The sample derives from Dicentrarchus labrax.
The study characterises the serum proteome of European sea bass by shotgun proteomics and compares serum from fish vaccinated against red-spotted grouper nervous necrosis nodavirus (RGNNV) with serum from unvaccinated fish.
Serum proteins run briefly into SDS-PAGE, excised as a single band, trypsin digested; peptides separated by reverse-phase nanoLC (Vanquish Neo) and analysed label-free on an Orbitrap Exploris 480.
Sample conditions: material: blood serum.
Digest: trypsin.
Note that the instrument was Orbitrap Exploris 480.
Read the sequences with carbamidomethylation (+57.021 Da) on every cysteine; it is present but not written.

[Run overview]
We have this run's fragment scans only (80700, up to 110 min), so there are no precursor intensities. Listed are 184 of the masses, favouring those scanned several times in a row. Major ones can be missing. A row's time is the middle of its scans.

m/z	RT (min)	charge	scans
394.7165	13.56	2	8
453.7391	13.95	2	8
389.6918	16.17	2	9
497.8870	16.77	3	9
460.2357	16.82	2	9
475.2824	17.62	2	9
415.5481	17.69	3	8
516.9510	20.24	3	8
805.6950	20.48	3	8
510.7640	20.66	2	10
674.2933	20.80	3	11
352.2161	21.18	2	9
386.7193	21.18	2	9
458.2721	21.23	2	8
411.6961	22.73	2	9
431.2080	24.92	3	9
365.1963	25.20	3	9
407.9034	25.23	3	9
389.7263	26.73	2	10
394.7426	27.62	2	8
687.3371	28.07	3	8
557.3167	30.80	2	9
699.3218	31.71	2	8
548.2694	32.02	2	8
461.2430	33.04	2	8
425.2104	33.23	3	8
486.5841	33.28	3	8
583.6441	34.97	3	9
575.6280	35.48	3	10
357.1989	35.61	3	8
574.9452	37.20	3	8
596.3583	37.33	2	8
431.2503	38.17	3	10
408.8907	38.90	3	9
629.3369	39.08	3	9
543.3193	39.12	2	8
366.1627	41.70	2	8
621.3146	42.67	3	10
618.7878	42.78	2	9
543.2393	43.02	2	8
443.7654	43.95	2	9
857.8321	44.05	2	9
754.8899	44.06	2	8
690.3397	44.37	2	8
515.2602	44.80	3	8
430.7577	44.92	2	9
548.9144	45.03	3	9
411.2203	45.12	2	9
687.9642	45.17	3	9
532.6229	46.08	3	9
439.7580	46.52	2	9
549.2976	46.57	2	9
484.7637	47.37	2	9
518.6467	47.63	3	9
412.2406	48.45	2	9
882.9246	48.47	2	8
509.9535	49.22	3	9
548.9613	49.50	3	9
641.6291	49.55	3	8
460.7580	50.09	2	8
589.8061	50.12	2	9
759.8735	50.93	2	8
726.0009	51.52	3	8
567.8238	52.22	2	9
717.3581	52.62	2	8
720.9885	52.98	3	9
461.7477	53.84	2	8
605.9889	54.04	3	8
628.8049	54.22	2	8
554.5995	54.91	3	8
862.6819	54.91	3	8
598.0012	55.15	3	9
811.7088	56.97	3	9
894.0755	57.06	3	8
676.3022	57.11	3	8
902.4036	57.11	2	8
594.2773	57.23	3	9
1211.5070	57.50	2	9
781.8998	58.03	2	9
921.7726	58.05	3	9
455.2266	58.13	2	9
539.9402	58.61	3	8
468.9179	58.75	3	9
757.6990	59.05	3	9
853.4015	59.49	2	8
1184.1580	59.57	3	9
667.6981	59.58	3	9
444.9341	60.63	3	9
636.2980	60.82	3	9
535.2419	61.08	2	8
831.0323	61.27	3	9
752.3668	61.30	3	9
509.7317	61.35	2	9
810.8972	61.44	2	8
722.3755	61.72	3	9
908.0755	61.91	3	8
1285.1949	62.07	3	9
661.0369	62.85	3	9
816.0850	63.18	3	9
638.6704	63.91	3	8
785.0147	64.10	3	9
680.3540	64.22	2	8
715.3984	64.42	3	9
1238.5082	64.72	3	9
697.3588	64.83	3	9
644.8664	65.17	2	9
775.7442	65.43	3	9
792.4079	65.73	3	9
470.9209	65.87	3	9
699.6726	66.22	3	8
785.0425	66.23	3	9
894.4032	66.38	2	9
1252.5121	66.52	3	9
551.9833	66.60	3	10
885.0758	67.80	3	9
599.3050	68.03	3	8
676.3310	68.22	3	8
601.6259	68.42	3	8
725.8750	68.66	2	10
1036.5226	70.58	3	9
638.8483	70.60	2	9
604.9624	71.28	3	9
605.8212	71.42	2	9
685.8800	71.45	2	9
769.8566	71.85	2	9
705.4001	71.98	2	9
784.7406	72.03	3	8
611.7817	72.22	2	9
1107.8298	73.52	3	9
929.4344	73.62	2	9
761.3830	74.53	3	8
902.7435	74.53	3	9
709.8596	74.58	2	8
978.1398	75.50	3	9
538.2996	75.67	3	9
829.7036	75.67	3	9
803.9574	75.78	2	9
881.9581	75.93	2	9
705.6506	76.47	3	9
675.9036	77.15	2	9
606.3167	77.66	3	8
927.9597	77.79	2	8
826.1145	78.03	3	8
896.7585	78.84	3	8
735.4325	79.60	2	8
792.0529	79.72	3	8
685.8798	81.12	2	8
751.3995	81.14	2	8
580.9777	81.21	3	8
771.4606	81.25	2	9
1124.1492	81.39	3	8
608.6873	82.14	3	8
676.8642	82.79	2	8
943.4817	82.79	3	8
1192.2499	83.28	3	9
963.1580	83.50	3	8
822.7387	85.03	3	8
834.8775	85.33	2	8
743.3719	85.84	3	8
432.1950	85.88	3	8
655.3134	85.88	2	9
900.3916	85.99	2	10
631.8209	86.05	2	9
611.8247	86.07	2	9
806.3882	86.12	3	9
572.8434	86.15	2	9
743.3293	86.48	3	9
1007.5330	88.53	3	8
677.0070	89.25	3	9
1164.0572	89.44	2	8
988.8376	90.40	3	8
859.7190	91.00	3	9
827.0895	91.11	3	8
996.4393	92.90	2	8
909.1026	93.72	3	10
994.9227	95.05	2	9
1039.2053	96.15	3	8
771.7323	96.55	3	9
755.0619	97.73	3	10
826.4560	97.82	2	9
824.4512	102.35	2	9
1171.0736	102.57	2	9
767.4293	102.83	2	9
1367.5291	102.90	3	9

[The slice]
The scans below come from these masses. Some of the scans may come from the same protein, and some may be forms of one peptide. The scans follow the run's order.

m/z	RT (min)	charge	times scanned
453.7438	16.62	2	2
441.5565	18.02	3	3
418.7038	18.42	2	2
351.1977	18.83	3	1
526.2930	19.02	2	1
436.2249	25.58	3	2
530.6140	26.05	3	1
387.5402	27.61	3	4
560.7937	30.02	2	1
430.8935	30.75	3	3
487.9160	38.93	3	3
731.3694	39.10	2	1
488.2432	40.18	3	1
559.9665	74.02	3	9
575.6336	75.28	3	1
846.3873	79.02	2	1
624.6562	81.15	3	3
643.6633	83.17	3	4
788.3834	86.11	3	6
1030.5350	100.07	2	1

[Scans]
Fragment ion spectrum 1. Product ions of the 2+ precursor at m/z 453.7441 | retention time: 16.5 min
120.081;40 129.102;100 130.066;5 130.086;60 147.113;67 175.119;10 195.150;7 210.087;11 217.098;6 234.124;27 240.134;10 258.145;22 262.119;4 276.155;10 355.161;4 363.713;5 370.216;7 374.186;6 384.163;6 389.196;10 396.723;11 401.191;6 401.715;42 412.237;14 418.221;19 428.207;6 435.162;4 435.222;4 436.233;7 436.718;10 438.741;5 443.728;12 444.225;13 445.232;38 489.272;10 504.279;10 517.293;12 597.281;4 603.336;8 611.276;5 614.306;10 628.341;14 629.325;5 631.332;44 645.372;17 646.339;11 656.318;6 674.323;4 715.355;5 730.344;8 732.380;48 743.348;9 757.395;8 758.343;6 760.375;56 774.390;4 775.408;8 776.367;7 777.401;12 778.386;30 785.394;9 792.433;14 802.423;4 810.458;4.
Peak identities:
  120.08 Imm-F
  129.10 y1-H2O
  130.09 y1-NH3
  147.11 y1
  234.12 a2
  258.15 y2-H2O
  262.12 b2
  276.16 y2
  396.72 y6 2+
  401.19 b3-NH3
  418.22 b3
  445.23 precursor-NH3 2+
  489.27 y4
  517.29 b4
  603.34 a5
  614.31 b5-NH3
  628.34 y5-NH3
  631.33 b5
  645.37 y5
  732.38 a6
  743.35 b6-NH3
  760.38 b6
  775.41 y6-NH3
  792.43 y6
Candidates, best first:
- NFRVNEK - 99%
Protein: Serpin peptidase inhibitor, clade D (heparin cofactor), member 1 (serpind1, A0A8C4F6W7)

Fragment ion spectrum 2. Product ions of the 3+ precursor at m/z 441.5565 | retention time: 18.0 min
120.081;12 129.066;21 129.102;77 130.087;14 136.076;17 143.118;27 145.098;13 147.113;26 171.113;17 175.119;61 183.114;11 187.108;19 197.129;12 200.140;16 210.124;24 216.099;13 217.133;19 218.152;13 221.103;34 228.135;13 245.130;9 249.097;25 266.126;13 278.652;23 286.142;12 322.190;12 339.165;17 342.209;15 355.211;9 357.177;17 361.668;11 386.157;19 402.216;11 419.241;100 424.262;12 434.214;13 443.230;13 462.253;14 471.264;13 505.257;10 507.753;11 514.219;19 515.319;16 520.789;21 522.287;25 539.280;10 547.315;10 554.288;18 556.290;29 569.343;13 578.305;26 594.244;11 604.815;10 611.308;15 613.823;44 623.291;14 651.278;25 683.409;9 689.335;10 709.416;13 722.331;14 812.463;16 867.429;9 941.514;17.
Peak identities:
  129.10 y1-H2O
  130.09 y1-NH3
  147.11 y1
  216.10 b2
  471.26 b4
  522.29 y9-CH4SO 2+
  554.29 y9 2+
  611.31 y10 2+
Candidates, best first:
- TNVRVPM[+15.9949]M[+15.9949]TNK - 90%
Protein: Serpin peptidase inhibitor, clade D (heparin cofactor), member 1 (serpind1, A0A8C4F6W7)

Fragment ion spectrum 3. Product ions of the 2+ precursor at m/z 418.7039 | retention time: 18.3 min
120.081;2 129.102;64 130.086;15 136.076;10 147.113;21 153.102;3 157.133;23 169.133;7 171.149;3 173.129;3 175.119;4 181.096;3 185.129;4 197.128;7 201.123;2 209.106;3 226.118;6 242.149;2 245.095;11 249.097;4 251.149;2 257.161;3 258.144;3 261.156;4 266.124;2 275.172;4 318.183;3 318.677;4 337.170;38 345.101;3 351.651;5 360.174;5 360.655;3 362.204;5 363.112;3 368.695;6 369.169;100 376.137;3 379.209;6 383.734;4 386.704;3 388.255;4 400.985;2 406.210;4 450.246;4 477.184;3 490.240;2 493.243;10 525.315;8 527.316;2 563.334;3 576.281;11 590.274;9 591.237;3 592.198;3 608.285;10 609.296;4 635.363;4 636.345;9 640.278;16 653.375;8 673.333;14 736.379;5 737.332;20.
Peak identities:
  129.10 y1-H2O
  130.09 y1-NH3
  147.11 y1
  169.13 a2
  197.13 b2
  261.16 y2
  337.17 y6-CH4SO 2+
  360.66 y6-NH3 2+
  362.20 y3
  369.17 y6 2+
  376.14 int. PM[+15.9949]M
  386.70 precursor-CH4SO 2+
  477.18 int. PM[+15.9949]MT
  493.24 y4
  576.28 y5-CH4SO
  640.28 y5
  673.33 y6-CH4SO
  737.33 y6
Candidates, best first:
- VPM[+15.9949]MTNK - 95%
Protein: Serpin peptidase inhibitor, clade D (heparin cofactor), member 1 (serpind1, A0A8C4F6W7)

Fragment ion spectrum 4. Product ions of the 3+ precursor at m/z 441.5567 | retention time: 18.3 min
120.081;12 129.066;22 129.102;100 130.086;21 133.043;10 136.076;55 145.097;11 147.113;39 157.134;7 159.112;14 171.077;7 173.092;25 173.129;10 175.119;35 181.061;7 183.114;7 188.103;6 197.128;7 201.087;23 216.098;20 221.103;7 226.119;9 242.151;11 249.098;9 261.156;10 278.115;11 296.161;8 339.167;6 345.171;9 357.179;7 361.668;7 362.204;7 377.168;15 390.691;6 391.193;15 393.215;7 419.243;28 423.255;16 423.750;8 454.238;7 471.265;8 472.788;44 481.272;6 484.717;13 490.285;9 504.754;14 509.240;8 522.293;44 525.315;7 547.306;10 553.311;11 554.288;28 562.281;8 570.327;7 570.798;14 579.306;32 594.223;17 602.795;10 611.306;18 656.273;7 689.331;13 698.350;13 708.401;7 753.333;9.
Same precursor as scan 2 and at about the same time. Recurring here: that scan's b2, b4, y1, y9 2+ and y10 2+.
Peak identities:
  129.10 y1-H2O
  130.09 y1-NH3
  147.11 y1
  173.09 y3-NH3 2+
  188.10 a2
  216.10 b2
  261.16 y2
  345.17 y6-CH4SO 2+
  362.20 y3
  377.17 y6 2+
  454.24 b4-NH3
  471.27 b4
  504.75 y8 2+
  509.24 y4
  553.31 b5-NH3
  554.29 y9 2+
  579.31 y10-CH4SO 2+
  602.80 y10-NH3 2+
  611.31 y10 2+
  656.27 y5
  689.33 y6-CH4SO
  753.33 y6
Candidates, best first:
- TNVRVPM[+15.9949]M[+15.9949]TNK - 99%
Protein: Serpin peptidase inhibitor, clade D (heparin cofactor), member 1 (serpind1, A0A8C4F6W7)

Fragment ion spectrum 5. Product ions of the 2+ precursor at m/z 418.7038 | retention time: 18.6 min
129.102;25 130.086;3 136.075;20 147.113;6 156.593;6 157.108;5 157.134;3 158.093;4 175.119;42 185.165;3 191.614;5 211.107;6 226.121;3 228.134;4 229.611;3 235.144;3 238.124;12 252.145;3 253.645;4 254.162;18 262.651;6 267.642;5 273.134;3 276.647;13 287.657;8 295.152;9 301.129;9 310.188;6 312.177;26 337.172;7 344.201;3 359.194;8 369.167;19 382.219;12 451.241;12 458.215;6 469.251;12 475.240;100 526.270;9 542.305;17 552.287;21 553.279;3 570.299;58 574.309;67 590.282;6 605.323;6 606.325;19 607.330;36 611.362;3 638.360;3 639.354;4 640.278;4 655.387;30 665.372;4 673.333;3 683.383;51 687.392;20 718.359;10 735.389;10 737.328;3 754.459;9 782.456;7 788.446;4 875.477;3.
Peak identities:
  129.10 y1-H2O
  130.09 y1-NH3
  147.11 y1
  337.17 y6-CH4SO 2+
  369.17 y6 2+
  640.28 y5
  673.33 y6-CH4SO
  737.33 y6
Candidates, best first:
- VPMM[+15.9949]TNK - 45%
- VPM[+15.9949]MTNK - 40%
Protein: Serpin peptidase inhibitor, clade D (heparin cofactor), member 1 (serpind1, A0A8C4F6W7)
Probable co-eluting peptide: RPQSTLVYHR (3+, m/z 419.57): y1 175.12, b2 254.16, y2 312.18, b3 382.22, b4 469.25, y3 475.24, b5 570.30, y4 574.31, b6 683.38, y5 687.39, b7 782.46, y6 788.45, y7 875.48

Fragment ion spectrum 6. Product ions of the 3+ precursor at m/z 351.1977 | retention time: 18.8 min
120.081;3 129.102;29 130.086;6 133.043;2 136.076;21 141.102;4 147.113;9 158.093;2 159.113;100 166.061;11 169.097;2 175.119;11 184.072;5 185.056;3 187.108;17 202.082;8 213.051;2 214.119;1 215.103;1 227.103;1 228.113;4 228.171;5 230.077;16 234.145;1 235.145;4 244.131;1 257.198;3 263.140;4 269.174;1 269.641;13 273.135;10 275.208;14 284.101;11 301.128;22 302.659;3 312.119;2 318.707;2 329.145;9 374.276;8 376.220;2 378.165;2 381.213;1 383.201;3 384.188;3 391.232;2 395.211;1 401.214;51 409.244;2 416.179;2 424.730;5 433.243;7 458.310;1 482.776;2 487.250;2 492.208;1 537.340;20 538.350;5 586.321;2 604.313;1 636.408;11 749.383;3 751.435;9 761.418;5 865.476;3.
Peak identities:
  129.10 y1-H2O
  130.09 y1-NH3
  136.08 Imm-Y
  147.11 y1
  159.11 a2
  169.10 b2-H2O
  187.11 b2
  202.08 int. ND-CO
  214.12 int. VN
  215.10 int. DV
  228.17 int. VK
  230.08 int. ND
  235.15 int. VY-CO
  257.20 y2-H2O
  263.14 int. VY
  269.17 y4 2+
  275.21 y2
  318.71 y5 2+
  329.15 int. VND
  374.28 y3
  376.22 y6 2+
  378.17 int. DVY
  391.23 int. YVK
  416.18 b4
  424.73 y7-NH3 2+
  433.24 y7 2+
  482.78 y8 2+
  492.21 int. NDVY
  537.34 y4
  636.41 y5
  751.44 y6
  865.48 y7
Candidates, best first:
- SVNDVYVKK - 99%
Protein: Serpin peptidase inhibitor, clade D (heparin cofactor), member 1 (serpind1, A0A8C4F6W7)

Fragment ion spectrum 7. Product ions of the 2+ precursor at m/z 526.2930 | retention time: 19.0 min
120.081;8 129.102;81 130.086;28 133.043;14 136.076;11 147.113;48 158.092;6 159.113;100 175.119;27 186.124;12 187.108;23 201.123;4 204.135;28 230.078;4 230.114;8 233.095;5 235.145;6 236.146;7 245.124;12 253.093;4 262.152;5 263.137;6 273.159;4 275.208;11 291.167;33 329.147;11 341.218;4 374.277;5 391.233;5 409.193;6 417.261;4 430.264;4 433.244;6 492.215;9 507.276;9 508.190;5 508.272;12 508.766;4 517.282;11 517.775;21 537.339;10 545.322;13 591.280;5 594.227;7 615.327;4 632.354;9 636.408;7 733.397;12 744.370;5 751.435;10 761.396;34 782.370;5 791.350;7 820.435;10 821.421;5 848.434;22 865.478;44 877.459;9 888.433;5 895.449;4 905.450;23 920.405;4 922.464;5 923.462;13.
The same neutral mass as scan 6, in a different charge state and at about the same time. Recurring here: scan 6's y1, y2, y3, y4, y5, y6, y7 and y7 2+.
Peak identities:
  129.10 y1-H2O
  130.09 y1-NH3
  136.08 Imm-Y
  147.11 y1
  159.11 a2
  187.11 b2
  230.08 int. ND
  235.15 int. VY-CO
  263.14 int. VY
  273.16 a3
  275.21 y2
  329.15 int. VND
  374.28 y3
  391.23 int. YVK
  433.24 y7 2+
  517.78 precursor-NH3 2+
  537.34 y4
  636.41 y5
  751.44 y6
  865.48 y7
Candidates, best first:
- SVNDVYVKK - 99%
Protein: Serpin peptidase inhibitor, clade D (heparin cofactor), member 1 (serpind1, A0A8C4F6W7)

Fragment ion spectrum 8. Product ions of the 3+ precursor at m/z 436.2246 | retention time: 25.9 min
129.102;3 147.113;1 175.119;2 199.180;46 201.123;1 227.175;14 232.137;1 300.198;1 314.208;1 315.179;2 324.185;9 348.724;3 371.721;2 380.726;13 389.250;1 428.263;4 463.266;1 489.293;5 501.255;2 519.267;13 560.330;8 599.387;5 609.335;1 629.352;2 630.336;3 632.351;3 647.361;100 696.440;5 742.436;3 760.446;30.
Peak identities:
  129.10 y1-H2O
  147.11 y1
Candidates, best first:
- TNVRVPM[+15.9949]MTNK - 35%
- TNVRVPMM[+15.9949]TNK - 25%
Protein: Serpin peptidase inhibitor, clade D (heparin cofactor), member 1 (serpind1, A0A8C4F6W7), if the peptide is right

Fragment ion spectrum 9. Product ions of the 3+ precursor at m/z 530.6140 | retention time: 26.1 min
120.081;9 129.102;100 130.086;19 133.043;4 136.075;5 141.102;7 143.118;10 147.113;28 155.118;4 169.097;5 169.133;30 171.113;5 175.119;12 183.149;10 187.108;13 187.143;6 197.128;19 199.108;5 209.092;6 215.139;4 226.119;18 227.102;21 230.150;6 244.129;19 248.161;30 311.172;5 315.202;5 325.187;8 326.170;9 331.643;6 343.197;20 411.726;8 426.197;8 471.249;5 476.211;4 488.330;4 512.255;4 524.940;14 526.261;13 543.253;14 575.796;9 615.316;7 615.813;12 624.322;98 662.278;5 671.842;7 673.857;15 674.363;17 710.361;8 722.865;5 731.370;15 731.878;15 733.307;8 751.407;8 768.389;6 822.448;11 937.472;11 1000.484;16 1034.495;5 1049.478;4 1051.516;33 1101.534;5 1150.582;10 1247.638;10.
Peak identities:
  120.08 Imm-F
  129.10 y1-H2O
  130.09 y1-NH3
  147.11 y1
  169.13 int. VP-CO
  197.13 int. VP
  226.12 b2-H2O
  227.10 b2-NH3
  230.15 y2-H2O
  244.13 b2
  248.16 y2
  311.17 int. PVN
  315.20 a3
  325.19 b3-H2O
  326.17 b3-NH3
  343.20 b3
  411.73 y7 2+
  426.20 int. PVND
  524.94 precursor-NH3 3+
  526.26 y9 2+
  575.80 y10 2+
  615.32 y11-H2O 2+
  615.81 y11-NH3 2+
  624.32 y11 2+
  671.84 b12 2+
  673.86 y12 2+
  674.36 y12 2+ iso1
  731.37 y13 2+
  731.88 y13 2+ iso1
  751.41 y6
  768.39 b7
  822.45 y7
  937.47 y8
  1034.50 y9-NH3
  1051.52 y9
  1150.58 y10
  1247.64 y11
Candidates, best first:
- KDVPVNDAFRAETK - 99%
Protein: Serpin peptidase inhibitor, clade D (heparin cofactor), member 1 (serpind1, A0A8C4F6W7)

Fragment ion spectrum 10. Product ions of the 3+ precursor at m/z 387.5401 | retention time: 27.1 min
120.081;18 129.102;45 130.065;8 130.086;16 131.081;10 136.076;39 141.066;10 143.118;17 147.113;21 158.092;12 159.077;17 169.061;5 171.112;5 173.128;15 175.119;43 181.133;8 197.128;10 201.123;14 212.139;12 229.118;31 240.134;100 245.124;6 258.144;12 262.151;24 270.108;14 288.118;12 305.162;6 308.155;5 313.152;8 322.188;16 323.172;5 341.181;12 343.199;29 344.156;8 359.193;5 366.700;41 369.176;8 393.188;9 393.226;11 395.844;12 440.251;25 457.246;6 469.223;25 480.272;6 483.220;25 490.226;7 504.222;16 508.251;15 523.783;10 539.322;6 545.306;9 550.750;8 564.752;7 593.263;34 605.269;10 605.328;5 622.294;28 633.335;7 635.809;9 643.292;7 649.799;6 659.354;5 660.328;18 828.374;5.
Against scan 9, the neutral mass is about 429.22 Da lighter. The peaks in common include scan 9's b3. Shifted by that mass: that scan's y6 to 322.19 (y2 here), y7 to 393.23 (y3 here), y8 to 508.25 (y4 here), y9 to 622.29 (y5 here).
Peak identities:
  120.08 Imm-F
  158.09 y1-NH3
  175.12 y1
  305.16 y2-NH3
  322.19 y2
  343.20 b3
  393.23 y3
  440.25 b4
  508.25 y4
  539.32 b5
  605.27 y5-NH3
  622.29 y5
Candidates, best first:
- KDVPVNDAFR - 99%
Protein: Serpin peptidase inhibitor, clade D (heparin cofactor), member 1 (serpind1, A0A8C4F6W7)

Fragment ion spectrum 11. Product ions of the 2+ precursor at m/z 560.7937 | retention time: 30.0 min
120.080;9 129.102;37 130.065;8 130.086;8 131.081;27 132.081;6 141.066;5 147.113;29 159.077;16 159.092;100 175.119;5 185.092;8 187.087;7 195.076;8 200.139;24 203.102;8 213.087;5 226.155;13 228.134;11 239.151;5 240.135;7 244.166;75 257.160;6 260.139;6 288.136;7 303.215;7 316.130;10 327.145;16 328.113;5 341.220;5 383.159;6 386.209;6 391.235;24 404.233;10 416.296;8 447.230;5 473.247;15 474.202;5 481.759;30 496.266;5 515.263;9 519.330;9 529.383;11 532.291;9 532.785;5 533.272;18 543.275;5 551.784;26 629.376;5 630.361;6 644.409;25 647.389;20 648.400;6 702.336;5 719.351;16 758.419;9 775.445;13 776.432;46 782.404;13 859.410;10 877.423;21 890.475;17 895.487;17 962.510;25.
Peak identities:
  120.08 Imm-F
  129.10 y1-H2O
  130.09 y1-NH3
  131.08 a2
  141.07 b2-H2O
  147.11 y1
  159.08 b2
  159.09 Imm-W
  226.16 y2-H2O
  244.17 y2
  257.16 int. QK
  260.14 int. TW-CO
  288.14 int. TW
  316.13 int. WE
  327.15 b3-H2O
  391.24 y3
  404.23 int. QKF
  473.25 y7-NH3 2+
  474.20 b4
  481.76 y7 2+
  519.33 y4
  533.27 int. EQKF
  551.78 precursor-H2O 2+
  630.36 y5-NH3
  647.39 y5
  758.42 y6-H2O
  776.43 y6
  859.41 b7-H2O
  877.42 b7
  962.51 y7
Candidates, best first:
- GTWEQKFPK - 99%
Protein: Serpin peptidase inhibitor, clade D (heparin cofactor), member 1 (serpind1, A0A8C4F6W7)
Probable co-eluting peptide: ETDMDIIRK (2+, m/z 560.79): y2 303.22, y3 416.30, y4 529.38, y5 644.41, y7 890.48

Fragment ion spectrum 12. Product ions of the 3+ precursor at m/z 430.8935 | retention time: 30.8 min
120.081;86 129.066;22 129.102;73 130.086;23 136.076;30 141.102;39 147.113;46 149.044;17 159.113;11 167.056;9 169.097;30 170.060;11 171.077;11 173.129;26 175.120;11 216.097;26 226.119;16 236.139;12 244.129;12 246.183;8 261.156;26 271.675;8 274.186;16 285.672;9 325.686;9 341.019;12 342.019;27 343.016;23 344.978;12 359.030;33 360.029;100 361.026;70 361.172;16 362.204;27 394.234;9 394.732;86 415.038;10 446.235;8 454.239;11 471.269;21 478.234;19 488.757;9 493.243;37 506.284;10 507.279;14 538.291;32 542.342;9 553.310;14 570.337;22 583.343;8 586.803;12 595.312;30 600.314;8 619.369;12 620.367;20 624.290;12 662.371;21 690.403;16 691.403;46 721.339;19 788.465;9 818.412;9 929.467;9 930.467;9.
Compared with scan 2, the neutral mass is about 31.99 Da lighter. Shared peaks include scan 2's b2, b4 and y1. Shifted by that mass, divided by the ion's charge: scan 2's y9 2+ to 538.29, y10 2+ to 595.31.
Peak identities:
  129.10 y1-H2O
  130.09 y1-NH3
  147.11 y1
  216.10 b2
  236.14 b4 2+
  244.13 y2-NH3
  261.16 y2
  285.67 b5 2+
  325.69 b6-NH3 2+
  361.17 y6 2+
  362.20 y3
  454.24 b4-NH3
  471.27 b4
  488.76 y8 2+
  493.24 y4
  538.29 y9 2+
  542.34 a5
  553.31 b5-NH3
  570.34 b5
  586.80 y10-NH3 2+
  595.31 y10 2+
  624.29 y5
  721.34 y6
  929.47 b8
  930.47 b8 iso1
Candidates, best first:
- TNVRVPMMTNK - 99%
Protein: Serpin peptidase inhibitor, clade D (heparin cofactor), member 1 (serpind1, A0A8C4F6W7)

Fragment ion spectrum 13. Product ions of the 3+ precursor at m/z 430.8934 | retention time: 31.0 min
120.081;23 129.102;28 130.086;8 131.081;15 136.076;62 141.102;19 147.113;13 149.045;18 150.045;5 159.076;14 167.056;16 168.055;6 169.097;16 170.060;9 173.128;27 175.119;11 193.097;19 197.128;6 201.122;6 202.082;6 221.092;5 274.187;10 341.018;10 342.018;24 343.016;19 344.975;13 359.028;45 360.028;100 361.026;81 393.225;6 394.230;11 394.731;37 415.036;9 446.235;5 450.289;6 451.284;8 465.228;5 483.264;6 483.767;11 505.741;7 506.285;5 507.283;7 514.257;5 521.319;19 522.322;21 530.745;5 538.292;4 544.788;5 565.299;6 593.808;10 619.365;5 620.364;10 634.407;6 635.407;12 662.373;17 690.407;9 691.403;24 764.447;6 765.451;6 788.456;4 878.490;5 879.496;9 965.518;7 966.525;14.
Peak identities:
  129.10 y1-H2O
  130.09 y1-NH3
  131.08 y2 2+
  147.11 y1
  538.29 y9 2+
Candidates, best first:
- TNVRVPMMTNK - 90%
Protein: Serpin peptidase inhibitor, clade D (heparin cofactor), member 1 (serpind1, A0A8C4F6W7)

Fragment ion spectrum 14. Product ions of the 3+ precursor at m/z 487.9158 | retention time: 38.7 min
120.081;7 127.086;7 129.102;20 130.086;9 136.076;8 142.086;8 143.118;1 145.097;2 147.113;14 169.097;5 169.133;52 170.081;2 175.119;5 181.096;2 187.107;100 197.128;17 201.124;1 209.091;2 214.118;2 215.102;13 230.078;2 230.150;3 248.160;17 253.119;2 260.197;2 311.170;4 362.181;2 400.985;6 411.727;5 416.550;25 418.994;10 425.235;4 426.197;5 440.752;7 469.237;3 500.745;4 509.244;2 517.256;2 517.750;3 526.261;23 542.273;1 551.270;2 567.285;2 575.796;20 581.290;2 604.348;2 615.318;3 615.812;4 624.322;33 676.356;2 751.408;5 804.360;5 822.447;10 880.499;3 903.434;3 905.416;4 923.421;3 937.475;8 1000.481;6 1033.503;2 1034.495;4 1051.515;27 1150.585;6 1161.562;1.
Compared with scan 9, this peptide measures about 128.09 Da lighter. Shared peaks include that scan's y7, y7 2+, y8, y9, y9 2+, y10, y10 2+ and y11 2+. Moved by the same mass: that scan's b3 to 215.10 (b2 here).
Peak identities:
  120.08 Imm-F
  129.10 y1-H2O
  130.09 y1-NH3
  147.11 y1
  169.13 int. VP-CO
  187.11 a2
  197.13 int. VP
  214.12 int. VN
  215.10 b2
  230.08 int. ND
  230.15 y2-H2O
  248.16 y2
  311.17 int. PVN
  411.73 y7 2+
  416.55 y11 3+
  426.20 int. PVND
  469.24 y8 2+
  517.26 y9-H2O 2+
  517.75 y9-NH3 2+
  526.26 y9 2+
  567.29 y10-NH3 2+
  575.80 y10 2+
  615.32 y11-H2O 2+
  615.81 y11-NH3 2+
  624.32 y11 2+
  751.41 y6
  822.45 y7
  937.48 y8
  1033.50 y9-H2O
  1034.50 y9-NH3
  1051.52 y9
  1150.59 y10
Candidates, best first:
- DVPVNDAFRAETK - 99%
Protein: Serpin peptidase inhibitor, clade D (heparin cofactor), member 1 (serpind1, A0A8C4F6W7)

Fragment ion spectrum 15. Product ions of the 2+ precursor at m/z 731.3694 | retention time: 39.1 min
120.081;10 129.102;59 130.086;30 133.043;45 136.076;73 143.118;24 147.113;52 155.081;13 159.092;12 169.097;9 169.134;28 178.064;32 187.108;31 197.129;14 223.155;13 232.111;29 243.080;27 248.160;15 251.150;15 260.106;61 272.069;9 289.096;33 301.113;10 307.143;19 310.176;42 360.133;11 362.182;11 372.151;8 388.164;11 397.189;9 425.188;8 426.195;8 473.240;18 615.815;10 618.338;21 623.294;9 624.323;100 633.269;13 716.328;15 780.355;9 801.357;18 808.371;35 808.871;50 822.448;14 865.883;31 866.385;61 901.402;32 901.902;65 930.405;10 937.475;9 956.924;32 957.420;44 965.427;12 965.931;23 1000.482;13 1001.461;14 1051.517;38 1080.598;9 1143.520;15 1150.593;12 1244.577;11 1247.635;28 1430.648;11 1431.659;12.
The same neutral mass as scan 14, in a different charge state and at about the same time. The peaks in common include that scan's y1, y2, y7, y8, y9, y10 and y11 2+.
Peak identities:
  120.08 Imm-F
  129.10 y1-H2O
  130.09 y1-NH3
  147.11 y1
  187.11 a2
  248.16 y2
  301.11 int. NDA
  426.20 int. PVND
  615.82 y11-NH3 2+
  624.32 y11 2+
  822.45 y7
  937.48 y8
  1051.52 y9
  1150.59 y10
  1247.64 y11
Candidates, best first:
- DVPVNDAFRAETK - 99%
Protein: Serpin peptidase inhibitor, clade D (heparin cofactor), member 1 (serpind1, A0A8C4F6W7)

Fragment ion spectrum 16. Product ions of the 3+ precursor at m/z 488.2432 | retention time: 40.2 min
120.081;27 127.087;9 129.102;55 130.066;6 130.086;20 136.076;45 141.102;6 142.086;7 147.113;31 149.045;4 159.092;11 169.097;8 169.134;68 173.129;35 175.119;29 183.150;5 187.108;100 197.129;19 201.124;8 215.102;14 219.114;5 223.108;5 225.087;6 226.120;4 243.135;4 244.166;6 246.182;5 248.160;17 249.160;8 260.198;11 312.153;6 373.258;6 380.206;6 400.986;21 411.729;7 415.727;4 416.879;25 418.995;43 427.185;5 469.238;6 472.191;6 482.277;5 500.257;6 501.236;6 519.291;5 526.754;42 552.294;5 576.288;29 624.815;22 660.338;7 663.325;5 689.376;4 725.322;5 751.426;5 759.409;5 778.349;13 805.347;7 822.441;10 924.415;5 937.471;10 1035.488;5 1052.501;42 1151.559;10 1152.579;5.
Compared with scan 14, this peptide measures about 0.98 Da heavier. Shared peaks include that scan's b2, y1, y2, y7, y7 2+, y8 and y8 2+. Shifted by that mass, divided by the ion's charge: that scan's y9 to 1052.50, y9 2+ to 526.75, y10 to 1151.56, y10 2+ to 576.29, y11 2+ to 624.82.
Peak identities:
  120.08 Imm-F
  129.10 y1-H2O
  130.09 y1-NH3
  147.11 y1
  169.13 int. VP-CO
  187.11 a2
  197.13 int. VP
  215.10 b2
  219.11 int. AF
  248.16 y2
  312.15 b3
  411.73 y7 2+
  416.88 y11 3+
  427.19 int. PVN[+0.9840]D
  469.24 y8 2+
  526.75 y9 2+
  576.29 y10 2+
  624.82 y11 2+
  822.44 y7
  937.47 y8
  1052.50 y9
  1151.56 y10
Candidates, best first:
- DVPVN[+0.9840]DAFRAETK - 99%
Protein: Serpin peptidase inhibitor, clade D (heparin cofactor), member 1 (serpind1, A0A8C4F6W7)

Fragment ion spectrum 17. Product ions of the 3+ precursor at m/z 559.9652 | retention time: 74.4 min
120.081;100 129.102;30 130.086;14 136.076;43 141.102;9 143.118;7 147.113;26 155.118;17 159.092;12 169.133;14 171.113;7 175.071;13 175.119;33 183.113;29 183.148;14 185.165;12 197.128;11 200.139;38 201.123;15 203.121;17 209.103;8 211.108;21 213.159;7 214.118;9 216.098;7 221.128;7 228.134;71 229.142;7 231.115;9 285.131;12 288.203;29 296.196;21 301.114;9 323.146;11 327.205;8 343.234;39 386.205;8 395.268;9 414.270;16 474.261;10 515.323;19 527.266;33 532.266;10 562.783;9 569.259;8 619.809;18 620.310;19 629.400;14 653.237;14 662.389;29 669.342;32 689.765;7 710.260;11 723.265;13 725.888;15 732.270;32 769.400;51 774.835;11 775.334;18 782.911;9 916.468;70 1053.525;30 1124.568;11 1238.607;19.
Peak identities:
  120.08 Imm-F
  136.08 Imm-Y
  175.12 y1
  185.17 int. IV-CO
  200.14 a2
  209.10 int. AH
  211.11 b2-NH3
  213.16 int. IV
  214.12 int. VN
  228.13 b2
  323.15 int. NAH
  327.21 int. NIV
  527.27 y8 2+
  562.78 y9 2+
  619.81 y10 2+
  620.31 y10 2+ iso1
  669.34 y11 2+
  725.89 y12 2+
  769.40 y6
  782.91 y13 2+
  916.47 y7
  1053.53 y8
  1124.57 y9
  1238.61 y10
Candidates, best first:
- LNIVNAHFGFNLYR - 99%
Protein: Serpin peptidase inhibitor, clade D (heparin cofactor), member 1 (serpind1, A0A8C4F6W7)

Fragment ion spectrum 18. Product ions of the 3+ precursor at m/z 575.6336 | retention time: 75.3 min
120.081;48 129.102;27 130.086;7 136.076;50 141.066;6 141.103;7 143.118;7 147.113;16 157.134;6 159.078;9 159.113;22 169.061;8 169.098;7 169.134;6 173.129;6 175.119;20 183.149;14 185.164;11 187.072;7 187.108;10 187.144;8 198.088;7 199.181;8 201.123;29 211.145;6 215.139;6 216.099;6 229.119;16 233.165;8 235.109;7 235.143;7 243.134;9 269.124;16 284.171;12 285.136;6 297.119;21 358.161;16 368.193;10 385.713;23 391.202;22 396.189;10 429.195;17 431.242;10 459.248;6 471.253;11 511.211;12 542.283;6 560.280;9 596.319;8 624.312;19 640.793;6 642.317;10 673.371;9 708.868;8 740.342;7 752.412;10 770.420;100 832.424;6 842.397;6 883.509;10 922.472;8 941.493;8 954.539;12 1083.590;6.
Peak identities:
  120.08 Imm-F
  129.10 y1-H2O
  130.09 y1-NH3
  147.11 y1
  159.08 a2
  169.06 b2-H2O
  183.15 int. IP-CO
  187.07 b2
  201.12 int. DL-CO
  211.15 int. IP
  215.14 int. LE-CO
  216.10 a3
  229.12 int. DL
  243.13 int. LE
  284.17 y2
  285.14 int. FH
  297.12 b4-H2O
  358.16 int. DLE
  385.71 y6 2+
  396.19 b5-H2O
  431.24 y3
  511.21 b6-H2O
  560.28 y4
  624.31 int. PLEFH
  642.32 b7
  673.37 y5
  752.41 y6-H2O
  770.42 y6
  842.40 b9
  883.51 y7
  954.54 y8
  1083.59 y9
Candidates, best first:
- EGGAVDLEAIPLEFHK - 99%
Protein: Serpin peptidase inhibitor, clade D (heparin cofactor), member 1 (serpind1, A0A8C4F6W7)

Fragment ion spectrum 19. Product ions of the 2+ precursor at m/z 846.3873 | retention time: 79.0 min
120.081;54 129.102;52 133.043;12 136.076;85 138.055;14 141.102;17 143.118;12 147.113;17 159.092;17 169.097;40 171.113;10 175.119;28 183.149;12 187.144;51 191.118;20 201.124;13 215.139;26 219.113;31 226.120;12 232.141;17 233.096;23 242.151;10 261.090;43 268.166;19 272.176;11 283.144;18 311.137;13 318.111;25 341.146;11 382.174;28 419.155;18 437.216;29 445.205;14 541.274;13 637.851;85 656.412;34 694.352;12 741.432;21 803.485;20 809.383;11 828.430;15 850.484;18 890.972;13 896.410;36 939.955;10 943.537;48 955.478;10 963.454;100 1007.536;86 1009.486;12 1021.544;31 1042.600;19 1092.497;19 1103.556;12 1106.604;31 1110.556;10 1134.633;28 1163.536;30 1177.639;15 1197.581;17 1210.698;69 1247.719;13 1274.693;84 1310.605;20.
Peak identities:
  120.08 Imm-F
  136.08 Imm-Y
  191.12 a2
  219.11 b2
  382.17 b3
  437.22 y3
  445.21 int. FAEP
  963.45 y8
  1092.50 y9
  1163.54 y10
  1310.61 y11
Candidates, best first:
- AFYFAEPQSVDFRD - 85%
Protein: Serpin peptidase inhibitor, clade D (heparin cofactor), member 1 (serpind1, A0A8C4F6W7)

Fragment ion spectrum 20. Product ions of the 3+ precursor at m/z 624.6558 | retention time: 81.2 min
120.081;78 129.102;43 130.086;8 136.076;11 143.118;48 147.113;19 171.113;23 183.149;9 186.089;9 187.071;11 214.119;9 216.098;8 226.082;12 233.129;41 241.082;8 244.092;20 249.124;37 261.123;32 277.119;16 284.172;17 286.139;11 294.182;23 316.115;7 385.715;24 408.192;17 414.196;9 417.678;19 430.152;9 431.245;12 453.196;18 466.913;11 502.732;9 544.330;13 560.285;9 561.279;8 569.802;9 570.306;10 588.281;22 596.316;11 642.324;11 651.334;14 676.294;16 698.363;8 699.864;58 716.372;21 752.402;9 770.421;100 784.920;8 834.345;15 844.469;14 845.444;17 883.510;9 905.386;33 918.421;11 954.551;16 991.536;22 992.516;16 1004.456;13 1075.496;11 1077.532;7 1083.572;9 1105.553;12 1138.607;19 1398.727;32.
Relative to scan 18, this peptide measures about 147.07 Da heavier. Shared peaks include scan 18's y1, y2, y3, y4, y6, y6 2+, y7 and y8.
Peak identities:
  120.08 Imm-F
  129.10 y1-H2O
  130.09 y1-NH3
  147.11 y1
  186.09 int. GGA
  226.08 int. EGG-H2O
  244.09 int. EGG
  249.12 a2
  277.12 b2
  284.17 y2
  286.14 int. AVD
  385.72 y6 2+
  431.25 y3
  560.29 y4
  676.29 b7
  752.40 y6-H2O
  770.42 y6
  883.51 y7
  918.42 b9
  954.55 y8
Candidates, best first:
- FEGGAVDLEAIPLEFHK - 99%
Protein: Serpin peptidase inhibitor, clade D (heparin cofactor), member 1 (serpind1, A0A8C4F6W7)

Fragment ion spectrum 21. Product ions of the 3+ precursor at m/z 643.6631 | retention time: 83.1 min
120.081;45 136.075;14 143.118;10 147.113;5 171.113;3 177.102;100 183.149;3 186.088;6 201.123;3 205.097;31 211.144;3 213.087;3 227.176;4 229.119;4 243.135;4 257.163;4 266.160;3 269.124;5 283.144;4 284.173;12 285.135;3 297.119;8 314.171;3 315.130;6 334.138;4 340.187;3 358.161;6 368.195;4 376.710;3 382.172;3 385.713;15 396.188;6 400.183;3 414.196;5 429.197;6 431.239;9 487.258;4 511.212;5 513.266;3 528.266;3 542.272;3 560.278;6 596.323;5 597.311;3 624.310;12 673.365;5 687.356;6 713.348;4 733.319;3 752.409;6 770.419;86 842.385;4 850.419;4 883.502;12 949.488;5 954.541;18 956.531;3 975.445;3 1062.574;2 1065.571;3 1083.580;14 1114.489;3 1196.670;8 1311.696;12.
Relative to scan 20, the neutral mass is about 57.02 Da heavier. Recurring here: that scan's y1, y2, y3, y4, y6, y6 2+, y7 and y8. Moved by the same mass: scan 20's b2 to 334.14 (b3 here), b7 to 733.32 (b8 here), b9 to 975.45 (b10 here).
Peak identities:
  120.08 Imm-F
  143.12 int. AV-CO
  147.11 y1
  171.11 int. AV
  177.10 a2
  183.15 int. IP-CO
  186.09 int. GGA
  201.12 int. DL-CO
  205.10 b2
  211.14 int. IP
  229.12 int. DL
  243.14 int. LE
  266.16 y2-H2O
  284.17 y2
  285.14 int. FH
  314.17 int. LEA
  315.13 int. EGGA
  334.14 b3
  340.19 int. PLE
  358.16 int. DLE
  376.71 y6-H2O 2+
  385.71 y6 2+
  429.20 int. DLEA
  431.24 y3
  487.26 int. PLEF
  542.27 y4-H2O
  560.28 y4
  624.31 int. PLEFH
  673.37 y5
  733.32 b8
  752.41 y6-H2O
  770.42 y6
  883.50 y7
  954.54 y8
  975.45 b10
  1065.57 y9-H2O
  1083.58 y9
  1196.67 y10
  1311.70 y11
Candidates, best first:
- GFEGGAVDLEAIPLEFHK - 99%
Protein: Serpin peptidase inhibitor, clade D (heparin cofactor), member 1 (serpind1, A0A8C4F6W7)

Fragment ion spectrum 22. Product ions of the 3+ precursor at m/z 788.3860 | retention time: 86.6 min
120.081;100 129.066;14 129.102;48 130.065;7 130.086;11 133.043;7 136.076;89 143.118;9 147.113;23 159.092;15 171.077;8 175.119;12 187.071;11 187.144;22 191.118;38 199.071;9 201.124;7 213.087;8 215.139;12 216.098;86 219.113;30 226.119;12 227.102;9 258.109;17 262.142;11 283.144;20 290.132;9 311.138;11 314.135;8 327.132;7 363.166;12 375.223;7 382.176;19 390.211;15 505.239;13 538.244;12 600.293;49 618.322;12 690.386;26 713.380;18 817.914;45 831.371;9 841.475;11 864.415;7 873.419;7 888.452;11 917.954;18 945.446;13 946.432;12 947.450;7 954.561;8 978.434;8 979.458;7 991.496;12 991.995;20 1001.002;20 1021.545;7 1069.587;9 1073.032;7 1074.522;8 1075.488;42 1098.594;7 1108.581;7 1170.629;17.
Against scan 19, the neutral mass is about 671.38 Da heavier. Recurring here: scan 19's b2 and b3. Moved by the same mass: scan 19's y3 to 1108.58 (y9 here).
Peak identities:
  120.08 Imm-F
  129.10 y1-H2O
  130.09 y1-NH3
  136.08 Imm-Y
  147.11 y1
  191.12 a2
  213.09 int. DP
  216.10 int. QS
  219.11 b2
  226.12 int. PQ
  227.10 int. EP
  262.14 y2
  283.14 int. FY-CO
  311.14 int. FY
  375.22 y3
  382.18 b3
  600.29 b5
  690.39 y6
  817.91 y14 2+
  873.42 y15-H2O 2+
  917.95 y16 2+
  991.50 y17 2+
  992.00 y17 2+ iso1
  1073.03 y18 2+
  1108.58 y9
Candidates, best first:
- AFYFAEPQSVDFRDPAFLDK - 99%
Protein: Serpin peptidase inhibitor, clade D (heparin cofactor), member 1 (serpind1, A0A8C4F6W7)

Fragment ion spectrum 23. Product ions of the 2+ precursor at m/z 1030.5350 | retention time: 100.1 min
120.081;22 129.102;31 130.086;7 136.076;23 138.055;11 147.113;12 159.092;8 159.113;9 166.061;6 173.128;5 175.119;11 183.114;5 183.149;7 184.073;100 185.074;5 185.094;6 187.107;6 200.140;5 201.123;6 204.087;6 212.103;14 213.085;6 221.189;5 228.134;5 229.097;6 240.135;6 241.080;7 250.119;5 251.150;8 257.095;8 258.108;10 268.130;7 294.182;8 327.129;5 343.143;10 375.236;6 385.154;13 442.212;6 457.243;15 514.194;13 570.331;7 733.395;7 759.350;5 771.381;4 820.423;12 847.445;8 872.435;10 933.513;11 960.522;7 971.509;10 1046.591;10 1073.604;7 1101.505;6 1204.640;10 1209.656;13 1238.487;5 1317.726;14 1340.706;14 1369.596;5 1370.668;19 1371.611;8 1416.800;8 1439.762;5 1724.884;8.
Peak identities:
  120.08 Imm-F
  129.10 y1-H2O
  130.09 y1-NH3
  136.08 Imm-Y
  147.11 y1
  159.11 a2
  187.11 b2
  294.18 y2
  327.13 int. DPN
  343.14 int. PNM
  442.21 int. PNMV
  457.24 y3
  570.33 y4
  733.40 y5
  847.45 y6
  960.52 y7
  1073.60 y8
  1204.64 y9
  1317.73 y10
  1416.80 y11
Candidates, best first:
- SVDPNMVLMLLNYLYFK - 99%
Protein: Serpin peptidase inhibitor, clade D (heparin cofactor), member 1 (serpind1, A0A8C4F6W7)

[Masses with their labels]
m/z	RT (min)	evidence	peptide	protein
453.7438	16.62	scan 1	NFRVNEK	serpind1
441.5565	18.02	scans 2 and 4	TNVRVPM[+15.9949]M[+15.9949]TNK	serpind1
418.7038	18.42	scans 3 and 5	VPM[+15.9949]MTNK	serpind1
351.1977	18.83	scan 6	SVNDVYVKK	serpind1
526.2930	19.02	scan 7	SVNDVYVKK	serpind1
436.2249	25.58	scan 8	TNVRVPM[+15.9949]MTNK (only a guess)	serpind1, if the peptide is right
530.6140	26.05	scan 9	KDVPVNDAFRAETK	serpind1
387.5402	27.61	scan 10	KDVPVNDAFR	serpind1
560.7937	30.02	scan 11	GTWEQKFPK	serpind1
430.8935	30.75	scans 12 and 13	TNVRVPMMTNK	serpind1
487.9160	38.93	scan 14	DVPVNDAFRAETK	serpind1
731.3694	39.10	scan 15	DVPVNDAFRAETK	serpind1
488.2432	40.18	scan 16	DVPVN[+0.9840]DAFRAETK	serpind1
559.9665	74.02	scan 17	LNIVNAHFGFNLYR	serpind1
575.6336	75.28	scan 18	EGGAVDLEAIPLEFHK	serpind1
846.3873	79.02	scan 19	AFYFAEPQSVDFRD	serpind1
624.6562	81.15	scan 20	FEGGAVDLEAIPLEFHK	serpind1
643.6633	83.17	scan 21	GFEGGAVDLEAIPLEFHK	serpind1
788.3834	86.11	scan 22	AFYFAEPQSVDFRDPAFLDK	serpind1
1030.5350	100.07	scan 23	SVDPNMVLMLLNYLYFK	serpind1

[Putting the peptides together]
- Scans 1, 2, 3, 4, 5, 6, 7, 9, 10, 11, 12, 13, 14, 15, 16, 17, 18, 19, 20, 21, 22 and 23: 15 peptides of Serpin peptidase inhibitor, clade D (heparin cofactor), member 1 (serpind1, A0A8C4F6W7). These scans cover residues 37-54, 131-144, 225-266, 285-310 and 317-334 of its 504 residues. Scan 8 may belong here too.